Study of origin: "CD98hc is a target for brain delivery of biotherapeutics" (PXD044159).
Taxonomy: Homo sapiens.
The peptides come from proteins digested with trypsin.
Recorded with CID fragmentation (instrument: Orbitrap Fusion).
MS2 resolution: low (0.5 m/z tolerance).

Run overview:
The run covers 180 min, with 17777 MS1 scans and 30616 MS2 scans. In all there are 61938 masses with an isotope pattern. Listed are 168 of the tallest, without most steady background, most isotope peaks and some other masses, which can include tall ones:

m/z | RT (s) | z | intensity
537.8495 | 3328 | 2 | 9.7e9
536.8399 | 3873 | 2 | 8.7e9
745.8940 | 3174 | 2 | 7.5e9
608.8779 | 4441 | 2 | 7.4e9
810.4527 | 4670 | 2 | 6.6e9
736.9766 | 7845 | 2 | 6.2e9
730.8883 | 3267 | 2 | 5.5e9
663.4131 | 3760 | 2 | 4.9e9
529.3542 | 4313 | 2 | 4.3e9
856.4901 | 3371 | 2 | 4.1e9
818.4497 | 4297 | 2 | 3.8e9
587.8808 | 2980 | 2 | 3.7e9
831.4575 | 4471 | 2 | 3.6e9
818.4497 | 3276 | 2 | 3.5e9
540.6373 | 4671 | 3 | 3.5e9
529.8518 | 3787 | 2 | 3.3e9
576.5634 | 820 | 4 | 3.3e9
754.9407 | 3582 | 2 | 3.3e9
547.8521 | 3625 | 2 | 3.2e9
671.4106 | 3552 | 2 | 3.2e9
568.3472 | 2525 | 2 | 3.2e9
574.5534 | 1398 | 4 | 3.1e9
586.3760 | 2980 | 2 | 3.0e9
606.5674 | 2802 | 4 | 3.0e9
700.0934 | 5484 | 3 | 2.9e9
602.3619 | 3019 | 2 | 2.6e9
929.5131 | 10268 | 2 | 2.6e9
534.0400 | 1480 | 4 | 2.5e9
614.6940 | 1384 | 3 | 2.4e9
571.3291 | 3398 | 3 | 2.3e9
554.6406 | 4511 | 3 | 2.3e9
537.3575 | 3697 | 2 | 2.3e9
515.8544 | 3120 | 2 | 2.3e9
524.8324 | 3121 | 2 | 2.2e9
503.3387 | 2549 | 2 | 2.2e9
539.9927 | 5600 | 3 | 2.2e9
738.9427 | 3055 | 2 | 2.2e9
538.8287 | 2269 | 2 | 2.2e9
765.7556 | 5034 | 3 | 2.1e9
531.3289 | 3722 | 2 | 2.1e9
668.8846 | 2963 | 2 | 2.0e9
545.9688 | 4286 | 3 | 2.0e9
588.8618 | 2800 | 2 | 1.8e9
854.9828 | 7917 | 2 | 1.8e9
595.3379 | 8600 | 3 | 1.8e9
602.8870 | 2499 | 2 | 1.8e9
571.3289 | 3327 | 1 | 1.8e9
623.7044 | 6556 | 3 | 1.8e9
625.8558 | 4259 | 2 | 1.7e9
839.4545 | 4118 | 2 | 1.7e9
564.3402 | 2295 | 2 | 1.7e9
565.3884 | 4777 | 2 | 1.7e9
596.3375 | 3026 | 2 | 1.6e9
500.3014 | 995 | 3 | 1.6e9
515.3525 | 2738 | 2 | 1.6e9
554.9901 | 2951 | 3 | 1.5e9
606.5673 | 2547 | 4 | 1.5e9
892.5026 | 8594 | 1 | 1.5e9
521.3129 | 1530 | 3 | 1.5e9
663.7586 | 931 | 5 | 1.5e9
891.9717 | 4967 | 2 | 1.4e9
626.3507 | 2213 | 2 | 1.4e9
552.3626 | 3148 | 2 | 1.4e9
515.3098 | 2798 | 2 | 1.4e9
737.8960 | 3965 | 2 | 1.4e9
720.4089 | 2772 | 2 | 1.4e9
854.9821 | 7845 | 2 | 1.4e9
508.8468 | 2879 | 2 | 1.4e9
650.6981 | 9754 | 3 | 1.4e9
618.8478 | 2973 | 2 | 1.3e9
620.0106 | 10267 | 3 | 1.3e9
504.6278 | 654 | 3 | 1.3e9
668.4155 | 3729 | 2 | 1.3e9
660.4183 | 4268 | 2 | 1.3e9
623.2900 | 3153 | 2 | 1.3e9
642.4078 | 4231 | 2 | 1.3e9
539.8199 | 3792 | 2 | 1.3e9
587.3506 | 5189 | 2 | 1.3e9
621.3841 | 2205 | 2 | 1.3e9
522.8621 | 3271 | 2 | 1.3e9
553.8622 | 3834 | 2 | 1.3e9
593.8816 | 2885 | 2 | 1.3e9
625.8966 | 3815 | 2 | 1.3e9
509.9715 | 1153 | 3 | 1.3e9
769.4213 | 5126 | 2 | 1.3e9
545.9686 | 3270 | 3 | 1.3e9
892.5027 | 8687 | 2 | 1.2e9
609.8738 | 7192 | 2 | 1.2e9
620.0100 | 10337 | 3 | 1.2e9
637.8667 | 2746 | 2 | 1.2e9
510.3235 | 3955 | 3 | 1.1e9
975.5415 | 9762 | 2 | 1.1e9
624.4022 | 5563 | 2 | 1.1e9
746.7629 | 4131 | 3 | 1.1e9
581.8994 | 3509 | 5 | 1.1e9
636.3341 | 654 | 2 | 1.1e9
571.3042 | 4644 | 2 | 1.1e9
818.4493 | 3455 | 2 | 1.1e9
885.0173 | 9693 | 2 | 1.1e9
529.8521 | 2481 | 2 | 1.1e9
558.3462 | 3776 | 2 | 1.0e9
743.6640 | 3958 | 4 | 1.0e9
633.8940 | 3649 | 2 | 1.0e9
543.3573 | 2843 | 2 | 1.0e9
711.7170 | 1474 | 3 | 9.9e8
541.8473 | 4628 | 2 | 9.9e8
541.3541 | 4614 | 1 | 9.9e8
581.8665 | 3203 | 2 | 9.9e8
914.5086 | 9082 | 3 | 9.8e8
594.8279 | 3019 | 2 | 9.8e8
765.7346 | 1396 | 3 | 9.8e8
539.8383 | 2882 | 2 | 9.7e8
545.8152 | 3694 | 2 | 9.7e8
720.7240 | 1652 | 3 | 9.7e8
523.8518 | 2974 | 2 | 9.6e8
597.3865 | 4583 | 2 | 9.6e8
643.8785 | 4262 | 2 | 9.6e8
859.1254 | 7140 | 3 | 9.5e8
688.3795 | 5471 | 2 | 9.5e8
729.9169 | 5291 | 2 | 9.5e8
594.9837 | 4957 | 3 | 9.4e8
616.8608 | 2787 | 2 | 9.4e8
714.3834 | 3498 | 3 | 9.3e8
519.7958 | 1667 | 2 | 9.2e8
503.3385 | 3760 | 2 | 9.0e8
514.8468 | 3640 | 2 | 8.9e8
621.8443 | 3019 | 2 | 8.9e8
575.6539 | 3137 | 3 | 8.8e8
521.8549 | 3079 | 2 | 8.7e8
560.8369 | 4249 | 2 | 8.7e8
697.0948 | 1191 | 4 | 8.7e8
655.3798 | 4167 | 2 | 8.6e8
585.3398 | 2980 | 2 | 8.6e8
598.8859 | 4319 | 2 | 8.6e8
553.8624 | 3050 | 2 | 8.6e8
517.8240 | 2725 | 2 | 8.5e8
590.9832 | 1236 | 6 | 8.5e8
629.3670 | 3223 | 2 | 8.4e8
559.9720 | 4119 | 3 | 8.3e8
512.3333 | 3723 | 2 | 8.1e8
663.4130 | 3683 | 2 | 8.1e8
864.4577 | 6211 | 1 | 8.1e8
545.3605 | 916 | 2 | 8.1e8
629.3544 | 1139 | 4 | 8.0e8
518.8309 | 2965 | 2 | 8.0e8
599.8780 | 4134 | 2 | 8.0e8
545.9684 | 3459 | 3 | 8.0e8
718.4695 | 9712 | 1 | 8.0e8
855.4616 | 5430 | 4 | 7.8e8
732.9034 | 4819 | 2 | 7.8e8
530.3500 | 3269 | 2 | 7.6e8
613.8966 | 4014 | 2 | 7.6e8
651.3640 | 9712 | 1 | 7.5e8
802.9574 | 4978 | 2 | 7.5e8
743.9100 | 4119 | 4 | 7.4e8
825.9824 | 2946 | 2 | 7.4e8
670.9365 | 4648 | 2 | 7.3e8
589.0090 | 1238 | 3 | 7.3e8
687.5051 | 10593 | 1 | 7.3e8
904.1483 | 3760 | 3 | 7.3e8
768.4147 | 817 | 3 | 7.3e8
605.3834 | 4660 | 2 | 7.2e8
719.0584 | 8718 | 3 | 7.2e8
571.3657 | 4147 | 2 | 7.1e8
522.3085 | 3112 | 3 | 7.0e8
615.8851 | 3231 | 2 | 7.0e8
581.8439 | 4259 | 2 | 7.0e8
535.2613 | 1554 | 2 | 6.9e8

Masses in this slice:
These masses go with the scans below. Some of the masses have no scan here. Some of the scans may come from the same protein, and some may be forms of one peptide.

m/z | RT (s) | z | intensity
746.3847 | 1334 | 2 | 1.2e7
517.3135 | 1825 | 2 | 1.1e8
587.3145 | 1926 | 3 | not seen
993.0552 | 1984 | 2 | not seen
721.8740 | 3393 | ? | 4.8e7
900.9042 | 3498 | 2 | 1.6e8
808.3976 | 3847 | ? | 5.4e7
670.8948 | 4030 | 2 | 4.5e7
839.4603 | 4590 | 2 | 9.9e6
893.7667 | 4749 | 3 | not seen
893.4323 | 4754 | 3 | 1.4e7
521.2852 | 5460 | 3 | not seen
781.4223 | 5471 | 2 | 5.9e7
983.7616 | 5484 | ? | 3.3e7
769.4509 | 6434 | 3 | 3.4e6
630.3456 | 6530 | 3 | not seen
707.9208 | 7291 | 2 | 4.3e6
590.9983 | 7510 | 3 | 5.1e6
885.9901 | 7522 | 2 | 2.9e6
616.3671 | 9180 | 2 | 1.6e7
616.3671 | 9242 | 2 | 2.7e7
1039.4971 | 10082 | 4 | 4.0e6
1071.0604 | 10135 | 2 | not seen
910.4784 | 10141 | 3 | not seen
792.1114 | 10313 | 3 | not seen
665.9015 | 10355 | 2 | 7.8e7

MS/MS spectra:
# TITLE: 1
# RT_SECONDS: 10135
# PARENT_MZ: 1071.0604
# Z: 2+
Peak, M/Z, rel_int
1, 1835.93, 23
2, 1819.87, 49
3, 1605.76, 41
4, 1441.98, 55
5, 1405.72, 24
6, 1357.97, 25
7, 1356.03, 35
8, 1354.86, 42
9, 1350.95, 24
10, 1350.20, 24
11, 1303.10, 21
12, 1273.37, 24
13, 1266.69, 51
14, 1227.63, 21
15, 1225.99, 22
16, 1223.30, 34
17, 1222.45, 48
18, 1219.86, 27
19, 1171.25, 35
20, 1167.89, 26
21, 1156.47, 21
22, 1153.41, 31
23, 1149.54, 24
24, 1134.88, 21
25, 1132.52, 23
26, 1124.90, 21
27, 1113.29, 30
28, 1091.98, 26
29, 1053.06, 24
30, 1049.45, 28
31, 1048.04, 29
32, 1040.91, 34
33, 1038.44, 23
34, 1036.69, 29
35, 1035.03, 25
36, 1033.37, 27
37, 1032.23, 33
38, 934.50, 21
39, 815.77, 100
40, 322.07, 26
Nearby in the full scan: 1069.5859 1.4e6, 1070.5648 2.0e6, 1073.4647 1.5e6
Best hit: unassigned

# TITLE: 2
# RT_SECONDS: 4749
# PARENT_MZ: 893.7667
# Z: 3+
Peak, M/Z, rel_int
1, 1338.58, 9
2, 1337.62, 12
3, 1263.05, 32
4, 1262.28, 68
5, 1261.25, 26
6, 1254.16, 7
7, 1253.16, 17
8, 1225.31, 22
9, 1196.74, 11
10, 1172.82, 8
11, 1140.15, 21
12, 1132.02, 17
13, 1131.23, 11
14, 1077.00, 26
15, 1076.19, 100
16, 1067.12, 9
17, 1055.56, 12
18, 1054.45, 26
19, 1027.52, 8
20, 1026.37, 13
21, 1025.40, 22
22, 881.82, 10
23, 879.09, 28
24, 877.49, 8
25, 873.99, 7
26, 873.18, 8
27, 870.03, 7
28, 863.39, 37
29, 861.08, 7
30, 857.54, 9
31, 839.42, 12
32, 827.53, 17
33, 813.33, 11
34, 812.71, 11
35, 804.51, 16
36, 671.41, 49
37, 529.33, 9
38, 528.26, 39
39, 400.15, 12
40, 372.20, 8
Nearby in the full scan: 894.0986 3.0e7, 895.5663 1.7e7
Best hit: [TMT6plex]-GLQPTLTNPGEC[Carbamidomethyl]RPNFTC[Carbamidomethyl]AC[Carbamidomethyl]R isolated at M+1 (0.99)
Fragment annotation: y8+ = 1025.40 | y10++ = 671.41 | y13++ = 812.71 | y14++ = 870.03 | y18++ = 1076.19 | y19++ = 1140.15 | y20++ = 1196.74 | b2+ = 400.15 | b3+ = 528.26 | b6+ = 839.42 | b8+ = 1054.45 | b11+ = 1337.62 | b13++ = 827.53 | b19++ = 1172.82 | y18-H2O++ = 1067.12 | a2+ = 372.20 | b3+ iso1 = 529.33 | y8+ iso1 = 1026.37 | b8+ iso1 = 1055.56 | b11+ iso1 = 1338.58

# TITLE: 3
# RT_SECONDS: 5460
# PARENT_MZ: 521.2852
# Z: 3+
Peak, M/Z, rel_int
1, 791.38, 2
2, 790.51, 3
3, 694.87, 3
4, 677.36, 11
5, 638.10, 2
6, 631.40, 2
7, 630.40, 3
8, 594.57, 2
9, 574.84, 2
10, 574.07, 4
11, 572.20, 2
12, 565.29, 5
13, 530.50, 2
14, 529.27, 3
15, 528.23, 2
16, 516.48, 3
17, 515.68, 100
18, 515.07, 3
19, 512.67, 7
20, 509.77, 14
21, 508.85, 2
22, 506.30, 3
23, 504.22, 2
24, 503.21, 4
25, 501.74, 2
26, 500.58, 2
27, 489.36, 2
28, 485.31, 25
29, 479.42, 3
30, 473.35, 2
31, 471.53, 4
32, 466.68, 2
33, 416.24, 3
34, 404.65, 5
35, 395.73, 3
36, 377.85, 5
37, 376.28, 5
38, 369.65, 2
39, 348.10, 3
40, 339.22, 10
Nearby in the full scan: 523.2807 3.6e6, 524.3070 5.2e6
Best hit: [TMT6plex]-C[Carbamidomethyl]LPTAC[Carbamidomethyl]TIQLR (0.98)
Fragment annotation: y3+ = 416.24 | y4+ = 529.27 | y5+ = 630.40 | y6+ = 790.51 | y6++ = 395.73 | b2+ = 503.21 | b2-H2O+ = 485.31 | precursor-H2O+++ = 515.68

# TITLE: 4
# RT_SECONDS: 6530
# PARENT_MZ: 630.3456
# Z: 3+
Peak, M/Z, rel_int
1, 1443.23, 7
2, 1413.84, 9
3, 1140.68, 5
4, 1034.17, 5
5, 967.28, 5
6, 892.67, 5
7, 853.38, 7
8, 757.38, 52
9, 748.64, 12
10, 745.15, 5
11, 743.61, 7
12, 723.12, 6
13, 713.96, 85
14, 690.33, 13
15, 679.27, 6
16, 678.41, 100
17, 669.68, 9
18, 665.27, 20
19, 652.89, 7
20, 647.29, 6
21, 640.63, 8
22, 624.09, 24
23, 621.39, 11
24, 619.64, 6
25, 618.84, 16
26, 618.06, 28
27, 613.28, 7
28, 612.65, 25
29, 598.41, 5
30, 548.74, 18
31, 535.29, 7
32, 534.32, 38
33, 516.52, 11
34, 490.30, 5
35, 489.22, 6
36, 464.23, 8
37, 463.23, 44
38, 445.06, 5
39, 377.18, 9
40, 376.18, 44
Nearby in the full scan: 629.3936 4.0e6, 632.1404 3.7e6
Best hit: [TMT6plex]-FTVIYNEQMASK[TMT6plex] (0.99)
Fragment annotation: y1+ = 376.18 | y2+ = 463.23 | y3+ = 534.32 | y4+ = 665.27 | b4+ = 690.33 | b5+ = 853.38 | b7++ = 548.74 | b8++ = 612.65 | b9++ = 678.41 | b10++ = 713.96 | y4-H2O+ = 647.29 | b9-H2O++ or b9-NH3++ = 669.68 | b11-H2O++ or y11-NH3++ = 748.64 | b11++ or y11++ = 757.38 | y2+ iso1 = 464.23 | y3+ iso1 = 535.29

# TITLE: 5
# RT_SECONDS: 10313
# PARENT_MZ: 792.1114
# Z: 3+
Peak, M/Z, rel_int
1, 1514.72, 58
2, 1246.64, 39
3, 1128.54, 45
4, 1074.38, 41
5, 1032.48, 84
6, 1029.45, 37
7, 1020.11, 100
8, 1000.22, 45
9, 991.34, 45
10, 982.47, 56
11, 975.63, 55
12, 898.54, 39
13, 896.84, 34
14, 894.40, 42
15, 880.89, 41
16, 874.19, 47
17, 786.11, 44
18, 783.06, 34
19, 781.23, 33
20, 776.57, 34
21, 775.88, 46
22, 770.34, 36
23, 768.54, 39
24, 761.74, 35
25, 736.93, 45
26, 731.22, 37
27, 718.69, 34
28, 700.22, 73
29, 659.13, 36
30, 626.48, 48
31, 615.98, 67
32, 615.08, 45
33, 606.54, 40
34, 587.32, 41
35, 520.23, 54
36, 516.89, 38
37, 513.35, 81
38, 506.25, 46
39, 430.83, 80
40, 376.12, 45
Best hit: [TMT6plex]-IEDLPTMVTLGN[Deamidated]SFLHK[TMT6plex] (0.95)
Fragment annotation: y1+ = 376.12 | y2+ = 513.35 | y3+ = 626.48 | y5++ = 430.83 | y6+ = 975.63 | y7+ = 1032.48 | y7++ = 516.89 | y9+ = 1246.64 | y14++ = 894.40 | b3+ = 587.32 | b6+ = 898.54 | b7+ = 1029.45 | b8+ = 1128.54 | b12+ = 1514.72 | b16++ = 1000.22 | b11++ or b4+ = 700.22 | precursor-H2O+++ = 786.11

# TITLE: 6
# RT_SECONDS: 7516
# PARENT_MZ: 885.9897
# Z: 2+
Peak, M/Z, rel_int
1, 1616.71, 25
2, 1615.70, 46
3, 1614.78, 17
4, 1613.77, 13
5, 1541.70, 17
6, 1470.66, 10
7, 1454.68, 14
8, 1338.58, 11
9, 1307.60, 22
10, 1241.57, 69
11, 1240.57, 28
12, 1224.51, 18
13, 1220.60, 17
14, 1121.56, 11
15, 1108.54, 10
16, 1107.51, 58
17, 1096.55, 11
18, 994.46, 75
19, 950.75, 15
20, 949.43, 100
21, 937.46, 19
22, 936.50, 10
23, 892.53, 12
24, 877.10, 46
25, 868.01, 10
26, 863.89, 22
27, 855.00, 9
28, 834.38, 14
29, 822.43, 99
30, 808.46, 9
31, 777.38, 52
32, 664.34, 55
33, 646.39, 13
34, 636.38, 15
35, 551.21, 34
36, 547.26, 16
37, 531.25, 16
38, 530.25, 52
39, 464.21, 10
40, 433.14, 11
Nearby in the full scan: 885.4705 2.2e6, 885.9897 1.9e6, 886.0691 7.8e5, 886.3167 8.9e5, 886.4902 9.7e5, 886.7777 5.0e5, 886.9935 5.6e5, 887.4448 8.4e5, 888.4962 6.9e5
Best hit: [TMT6plex]-SFSIIGDFQNGK[TMT6plex] (0.99)
Fragment annotation: y2+ = 433.14 | y3+ = 547.26 | y5+ = 822.43 | y6+ = 937.46 | y7+ = 994.46 | y8+ = 1107.51 | y9+ = 1220.60 | y10+ = 1307.60 | y11+ = 1454.68 | b2+ = 464.21 | b3+ = 551.21 | b4+ = 664.34 | b5+ = 777.38 | b6+ = 834.38 | b7+ = 949.43 | b8+ = 1096.55 | b9+ = 1224.51 | b10+ = 1338.58 | y3-NH3+ = 530.25 | b4-H2O+ = 646.39 | a4+ = 636.38 | precursor-H2O++ = 877.10 | y3-NH3+ iso1 = 531.25 | y8+ iso1 = 1108.54

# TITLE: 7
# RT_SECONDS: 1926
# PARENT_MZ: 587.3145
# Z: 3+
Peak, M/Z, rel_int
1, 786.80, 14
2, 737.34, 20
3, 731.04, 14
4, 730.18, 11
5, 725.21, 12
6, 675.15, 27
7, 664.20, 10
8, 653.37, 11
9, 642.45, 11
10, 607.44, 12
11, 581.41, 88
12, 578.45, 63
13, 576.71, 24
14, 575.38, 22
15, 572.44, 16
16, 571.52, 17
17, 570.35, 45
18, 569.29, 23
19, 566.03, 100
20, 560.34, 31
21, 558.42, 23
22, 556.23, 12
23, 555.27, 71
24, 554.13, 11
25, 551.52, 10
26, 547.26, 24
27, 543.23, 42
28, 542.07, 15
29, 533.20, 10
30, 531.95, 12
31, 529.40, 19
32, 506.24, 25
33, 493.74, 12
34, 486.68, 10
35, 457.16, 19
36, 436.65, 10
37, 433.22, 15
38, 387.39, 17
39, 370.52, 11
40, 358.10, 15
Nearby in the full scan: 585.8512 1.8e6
Best hit: [TMT6plex]-LNMHM[Oxidation]NVQNGK[TMT6plex] (0.70); or [TMT6plex]-LNM[Oxidation]HMNVQNGK[TMT6plex] (0.25)
The site of the modification is ambiguous.
Fragment annotation for the leading candidate: y2+ = 433.22 | y3+ = 547.26 | y4+ = 675.15 | b2+ = 457.16 | b4+ = 725.21 | b5++ = 436.65 | b6++ = 493.74 | b7++ = 543.23 | b8++ = 607.44 | b9++ = 664.20 | a3+ = 560.34 | precursor-H2O+++ = 581.41

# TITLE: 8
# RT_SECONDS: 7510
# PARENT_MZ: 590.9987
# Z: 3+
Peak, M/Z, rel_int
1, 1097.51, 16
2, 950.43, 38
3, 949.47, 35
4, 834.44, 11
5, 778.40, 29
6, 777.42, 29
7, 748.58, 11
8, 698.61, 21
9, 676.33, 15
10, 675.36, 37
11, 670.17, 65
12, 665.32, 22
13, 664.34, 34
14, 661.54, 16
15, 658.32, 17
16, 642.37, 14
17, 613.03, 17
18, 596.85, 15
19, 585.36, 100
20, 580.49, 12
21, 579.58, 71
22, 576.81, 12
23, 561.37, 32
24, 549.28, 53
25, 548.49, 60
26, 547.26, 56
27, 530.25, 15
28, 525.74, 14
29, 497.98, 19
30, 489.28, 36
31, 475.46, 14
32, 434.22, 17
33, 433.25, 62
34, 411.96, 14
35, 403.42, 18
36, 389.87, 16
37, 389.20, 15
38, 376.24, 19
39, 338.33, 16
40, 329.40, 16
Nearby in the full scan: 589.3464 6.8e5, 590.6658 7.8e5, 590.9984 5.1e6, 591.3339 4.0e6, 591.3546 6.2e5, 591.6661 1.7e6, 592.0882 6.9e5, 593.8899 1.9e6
The same neutral mass as scan 6, in a different charge state and at about the same time. Recurring here: that scan's b4+, b5+, b6+, b7+, y2+ and y3+.
Best hit: [TMT6plex]-SFSIIGDFQNGK[TMT6plex] (0.99)
Fragment annotation: y1+ = 376.24 | y2+ = 433.25 | y3+ = 547.26 | y4+ = 675.36 | y4++ = 338.33 | y5++ = 411.96 | y7++ = 497.98 | b4+ = 664.34 | b5+ = 777.42 | b5++ = 389.20 | b6+ = 834.44 | b7+ = 949.47 | b7++ = 475.46 | b9++ = 613.03 | b10++ = 670.17 | b11++ = 698.61 | y3-NH3+ = 530.25 | y4-NH3+ = 658.32 | y2+ iso1 = 434.22 | y4+ iso1 = 676.33

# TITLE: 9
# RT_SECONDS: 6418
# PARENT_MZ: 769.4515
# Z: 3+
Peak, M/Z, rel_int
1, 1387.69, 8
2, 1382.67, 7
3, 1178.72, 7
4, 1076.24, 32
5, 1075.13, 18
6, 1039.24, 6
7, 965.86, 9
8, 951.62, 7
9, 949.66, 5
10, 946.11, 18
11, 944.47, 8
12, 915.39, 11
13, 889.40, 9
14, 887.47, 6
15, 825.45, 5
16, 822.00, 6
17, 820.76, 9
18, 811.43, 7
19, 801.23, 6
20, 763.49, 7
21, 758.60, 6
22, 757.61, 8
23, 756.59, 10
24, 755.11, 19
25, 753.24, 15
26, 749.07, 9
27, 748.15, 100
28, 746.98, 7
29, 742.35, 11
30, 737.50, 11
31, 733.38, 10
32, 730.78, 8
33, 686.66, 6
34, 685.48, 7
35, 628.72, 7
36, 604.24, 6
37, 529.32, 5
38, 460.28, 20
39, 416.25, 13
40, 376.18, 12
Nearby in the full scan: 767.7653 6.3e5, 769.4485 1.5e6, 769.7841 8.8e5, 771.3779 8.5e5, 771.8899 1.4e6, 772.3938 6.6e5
Best hit: [TMT6plex]-FK[TMT6plex]PNTPIGM[Oxidation]LEVEK[TMT6plex] (0.90)
Fragment annotation: y1+ = 376.18 | y3+ = 604.24 | y4+ = 733.38 | b3++ = 416.25 | b9++ = 730.78 | y13++ or b13++ = 965.86 | precursor-H2O+++ = 763.49

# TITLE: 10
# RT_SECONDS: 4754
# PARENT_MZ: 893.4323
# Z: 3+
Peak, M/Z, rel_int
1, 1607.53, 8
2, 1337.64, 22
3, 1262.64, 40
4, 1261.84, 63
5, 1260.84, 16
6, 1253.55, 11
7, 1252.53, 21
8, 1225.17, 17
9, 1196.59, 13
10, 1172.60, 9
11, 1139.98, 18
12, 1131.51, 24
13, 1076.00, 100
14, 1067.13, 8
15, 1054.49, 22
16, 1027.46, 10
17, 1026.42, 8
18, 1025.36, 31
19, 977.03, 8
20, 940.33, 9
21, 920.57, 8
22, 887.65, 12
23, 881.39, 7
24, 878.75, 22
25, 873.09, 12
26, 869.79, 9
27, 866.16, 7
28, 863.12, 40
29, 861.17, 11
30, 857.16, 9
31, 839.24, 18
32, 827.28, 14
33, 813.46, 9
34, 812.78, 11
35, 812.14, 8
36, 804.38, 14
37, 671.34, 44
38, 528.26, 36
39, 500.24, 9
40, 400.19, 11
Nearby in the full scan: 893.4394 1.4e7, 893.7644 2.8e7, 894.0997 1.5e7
Best hit: [TMT6plex]-GLQPTLTNPGEC[Carbamidomethyl]RPNFTC[Carbamidomethyl]AC[Carbamidomethyl]R (0.99)
Fragment annotation: y8+ = 1025.36 | y10++ = 671.34 | y13++ = 812.78 | y14++ = 869.79 | y15++ = 920.57 | y16++ = 977.03 | y17++ = 1027.46 | y18++ = 1076.00 | y19++ = 1139.98 | y20++ = 1196.59 | b2+ = 400.19 | b3+ = 528.26 | b8+ = 1054.49 | b11+ = 1337.64 | b13++ = 827.28 | b19++ = 1172.60 | b20++ = 1252.53 | y13-NH3+ = 1607.53 | y18-H2O++ = 1067.13 | a3+ = 500.24 | precursor-H2O+++ = 887.65 | y8+ iso1 = 1026.42

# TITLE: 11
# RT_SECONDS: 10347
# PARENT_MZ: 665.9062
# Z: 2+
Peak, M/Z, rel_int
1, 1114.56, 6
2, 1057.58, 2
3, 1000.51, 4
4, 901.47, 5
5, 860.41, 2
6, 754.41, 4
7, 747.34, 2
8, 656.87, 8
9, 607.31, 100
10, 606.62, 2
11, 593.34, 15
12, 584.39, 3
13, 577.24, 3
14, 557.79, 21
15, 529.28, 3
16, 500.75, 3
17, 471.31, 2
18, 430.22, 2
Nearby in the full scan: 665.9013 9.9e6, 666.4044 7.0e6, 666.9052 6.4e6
Best hit: [TMT6plex]-GAIIGLM[Oxidation]VGGVV (0.90)
Fragment annotation: y5+ = 430.22 | y6+ = 577.24 | y8+ = 747.34 | y9+ = 860.41 | b3+ = 471.31 | b4+ = 584.39 | b6+ = 754.41 | b7+ = 901.47 | b8+ = 1000.51 | b9+ = 1057.58 | b10+ = 1114.56 | precursor-H2O++ = 656.87

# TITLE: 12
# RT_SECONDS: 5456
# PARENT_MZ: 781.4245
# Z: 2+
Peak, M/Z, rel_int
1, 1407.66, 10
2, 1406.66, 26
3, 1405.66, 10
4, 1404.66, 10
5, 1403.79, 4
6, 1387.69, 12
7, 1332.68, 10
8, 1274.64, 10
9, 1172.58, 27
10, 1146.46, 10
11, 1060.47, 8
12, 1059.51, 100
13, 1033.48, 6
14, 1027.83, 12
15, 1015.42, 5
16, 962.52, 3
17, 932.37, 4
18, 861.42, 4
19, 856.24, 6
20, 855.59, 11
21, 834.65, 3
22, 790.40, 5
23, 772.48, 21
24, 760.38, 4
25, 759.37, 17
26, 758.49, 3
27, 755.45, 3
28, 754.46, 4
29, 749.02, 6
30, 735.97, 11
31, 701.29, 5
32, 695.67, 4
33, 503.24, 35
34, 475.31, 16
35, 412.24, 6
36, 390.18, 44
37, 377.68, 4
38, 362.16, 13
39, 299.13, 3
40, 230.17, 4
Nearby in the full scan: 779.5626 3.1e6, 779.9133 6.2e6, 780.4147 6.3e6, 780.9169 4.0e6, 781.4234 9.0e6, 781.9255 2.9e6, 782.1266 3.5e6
Best hit: [TMT6plex]-C[Carbamidomethyl]LPTAC[Carbamidomethyl]TIQLR (0.99)
Fragment annotation: y6+ = 790.40 | y7+ = 861.42 | y8+ = 962.52 | y9+ = 1059.51 | y10+ = 1172.58 | b1+ = 390.18 | b2+ = 503.24 | b4+ = 701.29 | b6+ = 932.37 | b7+ = 1033.48 | b8+ = 1146.46 | b9+ = 1274.64 | b10+ = 1387.69 | b5-H2O+ = 754.46 | b7-H2O+ = 1015.42 | a1+ = 362.16 | a2+ = 475.31 | y9+ iso1 = 1060.47

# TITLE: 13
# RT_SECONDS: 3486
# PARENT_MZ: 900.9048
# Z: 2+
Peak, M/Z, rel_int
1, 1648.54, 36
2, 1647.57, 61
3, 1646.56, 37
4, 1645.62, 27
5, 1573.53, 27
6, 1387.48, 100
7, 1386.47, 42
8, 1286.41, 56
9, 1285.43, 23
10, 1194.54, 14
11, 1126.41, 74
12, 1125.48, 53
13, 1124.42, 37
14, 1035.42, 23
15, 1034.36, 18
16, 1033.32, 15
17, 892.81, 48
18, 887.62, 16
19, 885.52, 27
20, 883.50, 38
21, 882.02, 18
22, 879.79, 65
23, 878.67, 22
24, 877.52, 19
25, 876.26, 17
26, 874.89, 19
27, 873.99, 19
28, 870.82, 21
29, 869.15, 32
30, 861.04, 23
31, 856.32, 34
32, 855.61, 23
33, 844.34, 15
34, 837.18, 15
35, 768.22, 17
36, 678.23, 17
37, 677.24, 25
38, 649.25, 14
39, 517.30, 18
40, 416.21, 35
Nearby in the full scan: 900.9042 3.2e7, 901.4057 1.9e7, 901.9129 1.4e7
Best hit: [TMT6plex]-WTC[Carbamidomethyl]PC[Carbamidomethyl]VC[Carbamidomethyl]TGSSTR (0.90)
Fragment annotation: y7+ = 768.22 | y10+ = 1124.42 | b1+ = 416.21 | b2+ = 517.30 | b3+ = 677.24 | b6+ = 1033.32 | a3+ = 649.25 | precursor-NH3++ = 892.81

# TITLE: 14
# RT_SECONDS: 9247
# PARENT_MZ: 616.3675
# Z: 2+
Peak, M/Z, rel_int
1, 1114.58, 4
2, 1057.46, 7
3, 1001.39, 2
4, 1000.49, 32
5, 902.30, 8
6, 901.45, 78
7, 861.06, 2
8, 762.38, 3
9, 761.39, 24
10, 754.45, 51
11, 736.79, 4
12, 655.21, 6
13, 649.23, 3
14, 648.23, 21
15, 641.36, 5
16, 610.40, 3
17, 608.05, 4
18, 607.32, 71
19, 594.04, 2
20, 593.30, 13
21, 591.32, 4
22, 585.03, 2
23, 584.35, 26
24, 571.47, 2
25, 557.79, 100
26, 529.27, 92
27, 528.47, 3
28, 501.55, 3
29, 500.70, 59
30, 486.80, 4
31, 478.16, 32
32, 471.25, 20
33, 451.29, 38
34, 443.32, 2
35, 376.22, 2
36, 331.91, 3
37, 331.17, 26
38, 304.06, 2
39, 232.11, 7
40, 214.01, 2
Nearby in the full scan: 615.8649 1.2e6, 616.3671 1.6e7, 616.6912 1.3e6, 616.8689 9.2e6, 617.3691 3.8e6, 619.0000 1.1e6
Against scan 11, this peptide measures about 99.08 Da lighter. Recurring here: that scan's b3+, b4+, b6+, b7+, b8+, b9+ and b10+. Shifted by that mass: scan 11's y5+ to 331.17 (y4+ here), y6+ to 478.16 (y5+ here), y8+ to 648.23 (y7+ here), y9+ to 761.39 (y8+ here).
Best hit: [TMT6plex]-GAIIGLM[Oxidation]VGGV (0.99)
Fragment annotation: y3+ = 232.11 | y4+ = 331.17 | y5+ = 478.16 | y6+ = 591.32 | y7+ = 648.23 | y8+ = 761.39 | b3+ = 471.25 | b4+ = 584.35 | b5+ = 641.36 | b6+ = 754.45 | b7+ = 901.45 | b8+ = 1000.49 | b9+ = 1057.46 | b10+ = 1114.58 | y3-H2O+ = 214.01 | a3+ = 443.32 | precursor-H2O++ = 607.32 | y7+ iso1 = 649.23 | y8+ iso1 = 762.38 | b7+ iso1 = 902.30 | b8+ iso1 = 1001.39

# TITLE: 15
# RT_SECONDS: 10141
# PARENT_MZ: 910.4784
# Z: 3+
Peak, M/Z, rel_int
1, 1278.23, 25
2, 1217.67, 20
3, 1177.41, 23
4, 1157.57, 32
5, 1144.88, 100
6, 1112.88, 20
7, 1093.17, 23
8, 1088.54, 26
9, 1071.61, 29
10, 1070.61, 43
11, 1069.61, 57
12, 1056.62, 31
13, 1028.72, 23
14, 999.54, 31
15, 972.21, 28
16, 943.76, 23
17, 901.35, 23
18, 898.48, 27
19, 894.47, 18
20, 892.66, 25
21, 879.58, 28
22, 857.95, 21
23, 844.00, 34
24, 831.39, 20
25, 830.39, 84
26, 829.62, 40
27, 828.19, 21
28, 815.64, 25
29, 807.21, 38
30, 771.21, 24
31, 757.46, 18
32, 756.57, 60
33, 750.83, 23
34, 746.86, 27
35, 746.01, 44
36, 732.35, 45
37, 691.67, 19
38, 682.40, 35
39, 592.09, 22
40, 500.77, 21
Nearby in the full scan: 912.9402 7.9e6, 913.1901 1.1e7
Best hit: [TMT6plex]-IFPHLYLGSEWNAANLEELQR (0.90)
Fragment annotation: y7+ = 901.35 | b6++ = 500.77 | b12++ = 844.00 | b13++ = 879.58 | b16++ = 1028.72 | b17++ = 1093.17 | b20++ = 1278.23 | b15++ or y8+ = 972.21 | y10+ or b18++ = 1157.57

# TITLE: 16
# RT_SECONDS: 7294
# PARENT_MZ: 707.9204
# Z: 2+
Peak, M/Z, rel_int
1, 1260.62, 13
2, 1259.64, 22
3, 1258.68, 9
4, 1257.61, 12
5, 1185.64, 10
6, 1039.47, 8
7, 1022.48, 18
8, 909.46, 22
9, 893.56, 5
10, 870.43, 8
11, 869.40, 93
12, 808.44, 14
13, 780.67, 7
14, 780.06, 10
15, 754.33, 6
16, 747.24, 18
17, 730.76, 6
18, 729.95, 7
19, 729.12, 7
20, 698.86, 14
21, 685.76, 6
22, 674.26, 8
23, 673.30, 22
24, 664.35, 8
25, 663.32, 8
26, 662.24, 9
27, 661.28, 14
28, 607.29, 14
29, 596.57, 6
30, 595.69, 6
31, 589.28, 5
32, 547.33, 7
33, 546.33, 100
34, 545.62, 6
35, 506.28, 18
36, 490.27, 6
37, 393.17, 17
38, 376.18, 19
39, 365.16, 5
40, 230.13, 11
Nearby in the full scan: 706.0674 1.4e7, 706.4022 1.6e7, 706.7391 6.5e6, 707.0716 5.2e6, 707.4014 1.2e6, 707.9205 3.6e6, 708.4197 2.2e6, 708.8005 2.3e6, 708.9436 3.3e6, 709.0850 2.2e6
Best hit: [TMT6plex]-YLTFDGLK[TMT6plex] (0.99)
Fragment annotation: y1+ = 376.18 | y3+ = 546.33 | y4+ = 661.28 | y5+ = 808.44 | y6+ = 909.46 | y7+ = 1022.48 | b1+ = 393.17 | b2+ = 506.28 | b3+ = 607.29 | b4+ = 754.33 | b5+ = 869.40 | b7+ = 1039.47 | b3-H2O+ = 589.28 | a1+ = 365.16 | precursor-H2O++ = 698.86 | y3+ iso1 = 547.33 | b5+ iso1 = 870.43

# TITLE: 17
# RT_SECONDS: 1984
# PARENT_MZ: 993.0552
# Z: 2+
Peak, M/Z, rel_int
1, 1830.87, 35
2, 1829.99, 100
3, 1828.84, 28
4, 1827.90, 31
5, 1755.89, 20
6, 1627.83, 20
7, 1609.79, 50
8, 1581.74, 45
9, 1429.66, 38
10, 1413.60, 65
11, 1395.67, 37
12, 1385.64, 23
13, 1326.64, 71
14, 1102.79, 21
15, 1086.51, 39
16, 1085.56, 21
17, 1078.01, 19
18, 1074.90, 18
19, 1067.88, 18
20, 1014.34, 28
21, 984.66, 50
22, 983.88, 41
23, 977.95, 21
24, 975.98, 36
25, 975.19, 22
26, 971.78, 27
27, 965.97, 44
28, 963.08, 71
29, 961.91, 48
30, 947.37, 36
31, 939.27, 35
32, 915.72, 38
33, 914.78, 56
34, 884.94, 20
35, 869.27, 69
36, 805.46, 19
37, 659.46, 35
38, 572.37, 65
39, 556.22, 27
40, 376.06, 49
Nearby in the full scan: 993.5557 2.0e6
Best hit: [TMT6plex]-GLRPSC[Carbamidomethyl]PNSQSPVK[TMT6plex] (0.90)
Fragment annotation: y1+ = 376.06 | y3+ = 572.37 | y4+ = 659.46 | y8+ = 1085.56 | y11+ = 1429.66 | b10+ = 1326.64 | b11+ = 1413.60 | b13+ = 1609.79 | b13++ = 805.46 | b11-H2O+ = 1395.67 | a11+ = 1385.64 | b3+ or b8++ = 556.22 | precursor-H2O++ = 983.88

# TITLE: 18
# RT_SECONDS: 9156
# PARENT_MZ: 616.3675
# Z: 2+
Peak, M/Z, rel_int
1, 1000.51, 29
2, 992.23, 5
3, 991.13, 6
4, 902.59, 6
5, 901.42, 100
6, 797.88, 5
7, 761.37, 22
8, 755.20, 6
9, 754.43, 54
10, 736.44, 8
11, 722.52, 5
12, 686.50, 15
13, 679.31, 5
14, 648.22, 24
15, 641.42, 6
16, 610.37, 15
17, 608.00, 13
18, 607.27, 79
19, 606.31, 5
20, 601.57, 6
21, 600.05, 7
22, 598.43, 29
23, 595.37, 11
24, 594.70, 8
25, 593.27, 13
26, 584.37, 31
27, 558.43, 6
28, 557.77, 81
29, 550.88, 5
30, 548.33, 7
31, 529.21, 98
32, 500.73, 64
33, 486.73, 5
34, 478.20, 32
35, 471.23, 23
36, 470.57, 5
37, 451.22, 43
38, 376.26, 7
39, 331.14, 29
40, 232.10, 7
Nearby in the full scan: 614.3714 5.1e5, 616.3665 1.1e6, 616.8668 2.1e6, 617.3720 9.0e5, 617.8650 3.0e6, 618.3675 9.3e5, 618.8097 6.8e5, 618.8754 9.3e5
Same precursor as scan 14, but 2 min earlier. Shared peaks include that scan's b6+, b7+, b8+, y3+, y4+, y5+, y7+ and y8+.
Best hit: [TMT6plex]-GAIIGLM[Oxidation]VGGV (0.99)
Fragment annotation: y3+ = 232.10 | y4+ = 331.14 | y5+ = 478.20 | y7+ = 648.22 | y8+ = 761.37 | b3+ = 471.23 | b4+ = 584.37 | b5+ = 641.42 | b6+ = 754.43 | b7+ = 901.42 | b8+ = 1000.51 | b6-H2O+ = 736.44 | precursor-H2O++ = 607.27 | b7+ iso1 = 902.59

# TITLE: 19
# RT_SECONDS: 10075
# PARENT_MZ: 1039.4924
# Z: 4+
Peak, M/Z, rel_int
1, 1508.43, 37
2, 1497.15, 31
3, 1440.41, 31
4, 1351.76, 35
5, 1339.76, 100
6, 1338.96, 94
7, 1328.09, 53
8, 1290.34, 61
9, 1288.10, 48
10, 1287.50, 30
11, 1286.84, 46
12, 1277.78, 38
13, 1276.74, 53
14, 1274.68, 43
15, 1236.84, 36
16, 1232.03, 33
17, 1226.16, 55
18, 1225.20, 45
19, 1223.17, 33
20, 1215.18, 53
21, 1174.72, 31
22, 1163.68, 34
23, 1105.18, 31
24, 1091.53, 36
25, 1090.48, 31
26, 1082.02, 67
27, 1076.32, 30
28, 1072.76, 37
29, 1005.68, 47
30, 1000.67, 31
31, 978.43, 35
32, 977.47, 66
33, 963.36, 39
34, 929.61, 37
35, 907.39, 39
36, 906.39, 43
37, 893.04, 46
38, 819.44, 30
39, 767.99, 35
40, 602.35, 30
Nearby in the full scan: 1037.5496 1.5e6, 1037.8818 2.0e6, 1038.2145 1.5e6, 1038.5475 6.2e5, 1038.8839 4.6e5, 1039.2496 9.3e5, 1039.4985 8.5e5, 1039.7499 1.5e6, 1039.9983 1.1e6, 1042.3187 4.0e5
Best hit: [TMT6plex]-VLAPATFYAIC[Carbamidomethyl]QQDSC[Carbamidomethyl]HQEQ[Deamidated]VC[Carbamidomethyl]EVIASYAHLC[Carbamidomethyl]R (0.40); or [TMT6plex]-VLAPATFYAIC[Carbamidomethyl]QQDSC[Carbamidomethyl]HQ[Deamidated]EQVC[Carbamidomethyl]EVIASYAHLC[Carbamidomethyl]R (0.25); or [TMT6plex]-VLAPATFYAIC[Carbamidomethyl]QQDSC[Carbamidomethyl]HQEQVC[Carbamidomethyl]EVIASYAHLC[Carbamidomethyl]R isolated at M+1 (0.15)
Fragment annotation for the leading candidate: y6+ = 819.44 | y7+ = 906.39 | y8+ = 977.47 | y9+ = 1090.48 | y19++ = 1174.72 | y20++ = 1232.03 | y23++ = 1440.41 | y26+++ = 1076.32 | y30+++ = 1215.18 | b7+ = 929.61 | b9+ = 1163.68 | b10+ = 1276.74 | b19++ = 1225.20 | b21++ = 1338.96 | b30+++ = 1236.84 | y8+ iso1 = 978.43 | b10+ iso1 = 1277.78

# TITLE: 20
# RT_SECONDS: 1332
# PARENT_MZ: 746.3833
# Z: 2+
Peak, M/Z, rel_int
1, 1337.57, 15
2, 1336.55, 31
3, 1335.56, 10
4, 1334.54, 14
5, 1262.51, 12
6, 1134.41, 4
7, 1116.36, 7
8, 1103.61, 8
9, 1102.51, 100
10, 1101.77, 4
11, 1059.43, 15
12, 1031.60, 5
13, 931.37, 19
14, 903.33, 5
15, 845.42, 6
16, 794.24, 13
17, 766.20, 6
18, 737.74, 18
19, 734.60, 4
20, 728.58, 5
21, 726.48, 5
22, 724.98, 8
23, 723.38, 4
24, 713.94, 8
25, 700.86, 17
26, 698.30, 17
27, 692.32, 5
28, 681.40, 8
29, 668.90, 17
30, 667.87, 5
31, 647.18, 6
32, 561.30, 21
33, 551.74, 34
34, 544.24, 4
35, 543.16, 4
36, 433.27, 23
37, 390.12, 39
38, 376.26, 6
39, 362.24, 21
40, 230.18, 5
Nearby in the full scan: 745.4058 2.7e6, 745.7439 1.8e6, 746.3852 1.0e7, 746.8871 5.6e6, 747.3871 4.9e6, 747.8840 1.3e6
Best hit: [TMT6plex]-C[Carbamidomethyl]PC[Carbamidomethyl]FHQGK[TMT6plex] (0.99)
Fragment annotation: y1+ = 376.26 | y2+ = 433.27 | y3+ = 561.30 | y4+ = 698.30 | y5+ = 845.42 | y7+ = 1102.51 | y7++ = 551.74 | b1+ = 390.12 | b3+ = 647.18 | b4+ = 794.24 | b5+ = 931.37 | b6+ = 1059.43 | b7+ = 1116.36 | y4-NH3+ = 681.40 | a1+ = 362.24 | a4+ = 766.20 | a5+ = 903.33 | y7+ iso1 = 1103.61

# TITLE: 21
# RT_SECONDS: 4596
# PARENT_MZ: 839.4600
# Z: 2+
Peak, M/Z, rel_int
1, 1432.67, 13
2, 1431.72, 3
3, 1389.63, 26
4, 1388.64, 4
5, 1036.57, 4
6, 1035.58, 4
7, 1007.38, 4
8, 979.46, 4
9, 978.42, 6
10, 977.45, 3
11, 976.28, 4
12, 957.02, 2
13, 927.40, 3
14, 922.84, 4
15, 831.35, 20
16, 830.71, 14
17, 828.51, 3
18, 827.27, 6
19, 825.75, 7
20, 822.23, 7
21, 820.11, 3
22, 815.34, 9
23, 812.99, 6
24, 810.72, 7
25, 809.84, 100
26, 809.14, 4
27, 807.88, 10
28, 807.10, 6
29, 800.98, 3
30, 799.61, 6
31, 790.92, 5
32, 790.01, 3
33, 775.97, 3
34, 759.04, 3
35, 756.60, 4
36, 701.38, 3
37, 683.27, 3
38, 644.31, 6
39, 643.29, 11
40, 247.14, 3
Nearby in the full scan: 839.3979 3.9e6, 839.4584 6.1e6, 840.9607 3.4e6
Best hit: none found

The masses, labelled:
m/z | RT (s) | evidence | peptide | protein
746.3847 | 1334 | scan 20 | [TMT6plex]-C[Carbamidomethyl]PC[Carbamidomethyl]FHQGK[TMT6plex] | VWF
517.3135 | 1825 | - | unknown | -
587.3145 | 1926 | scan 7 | [TMT6plex]-LNMHM[Oxidation]NVQNGK[TMT6plex] (site uncertain) | APP
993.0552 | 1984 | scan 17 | [TMT6plex]-GLRPSC[Carbamidomethyl]PNSQSPVK[TMT6plex] | VWF
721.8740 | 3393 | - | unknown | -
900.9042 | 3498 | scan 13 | [TMT6plex]-WTC[Carbamidomethyl]PC[Carbamidomethyl]VC[Carbamidomethyl]TGSSTR | VWF
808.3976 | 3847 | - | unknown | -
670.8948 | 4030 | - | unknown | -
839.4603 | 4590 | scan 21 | unknown | -
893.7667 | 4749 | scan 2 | [TMT6plex]-GLQPTLTNPGEC[Carbamidomethyl]RPNFTC[Carbamidomethyl]AC[Carbamidomethyl]R isolated at M+1 | VWF
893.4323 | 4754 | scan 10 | [TMT6plex]-GLQPTLTNPGEC[Carbamidomethyl]RPNFTC[Carbamidomethyl]AC[Carbamidomethyl]R | VWF
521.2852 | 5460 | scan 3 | [TMT6plex]-C[Carbamidomethyl]LPTAC[Carbamidomethyl]TIQLR | VWF
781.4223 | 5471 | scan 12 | [TMT6plex]-C[Carbamidomethyl]LPTAC[Carbamidomethyl]TIQLR | VWF
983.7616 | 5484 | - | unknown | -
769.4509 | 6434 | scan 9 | [TMT6plex]-FK[TMT6plex]PNTPIGM[Oxidation]LEVEK[TMT6plex] | COBLL1
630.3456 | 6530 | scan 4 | [TMT6plex]-FTVIYNEQMASK[TMT6plex] | TMT1A
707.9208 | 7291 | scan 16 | [TMT6plex]-YLTFDGLK[TMT6plex] | VWF
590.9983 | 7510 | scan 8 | [TMT6plex]-SFSIIGDFQNGK[TMT6plex] | VWF
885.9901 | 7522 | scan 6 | [TMT6plex]-SFSIIGDFQNGK[TMT6plex] | VWF
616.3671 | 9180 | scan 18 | [TMT6plex]-GAIIGLM[Oxidation]VGGV | APP
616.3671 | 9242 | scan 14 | [TMT6plex]-GAIIGLM[Oxidation]VGGV | APP
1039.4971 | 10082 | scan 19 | [TMT6plex]-VLAPATFYAIC[Carbamidomethyl]QQDSC[Carbamidomethyl]HQEQ[Deamidated]VC[Carbamidomethyl]EVIASYAHLC[Carbamidomethyl]R (modification uncertain) | VWF
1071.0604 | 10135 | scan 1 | unknown | -
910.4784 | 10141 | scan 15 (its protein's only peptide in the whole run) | [TMT6plex]-IFPHLYLGSEWNAANLEELQR | SSH3 (rests on one peptide)
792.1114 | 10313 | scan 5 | [TMT6plex]-IEDLPTMVTLGN[Deamidated]SFLHK[TMT6plex] | VWF
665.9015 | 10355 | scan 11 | [TMT6plex]-GAIIGLM[Oxidation]VGGVV | APP

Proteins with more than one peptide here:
- Scans 2, 3, 5, 6, 8, 10, 12, 13, 16, 17, 19 and 20: 9 peptides of von Willebrand factor (VWF, P04275). These scans cover residues 69-80, 827-834, 875-882, 1854-1870, 1922-1935, 1944-1956, 2153-2185, 2343-2363 and 2644-2654 of its 2813 residues.
- Scans 7, 11, 14 and 18: 3 peptides of Amyloid-beta precursor protein (APP, P05067). These scans cover residues 41-51 and 700-711 of its 770 residues.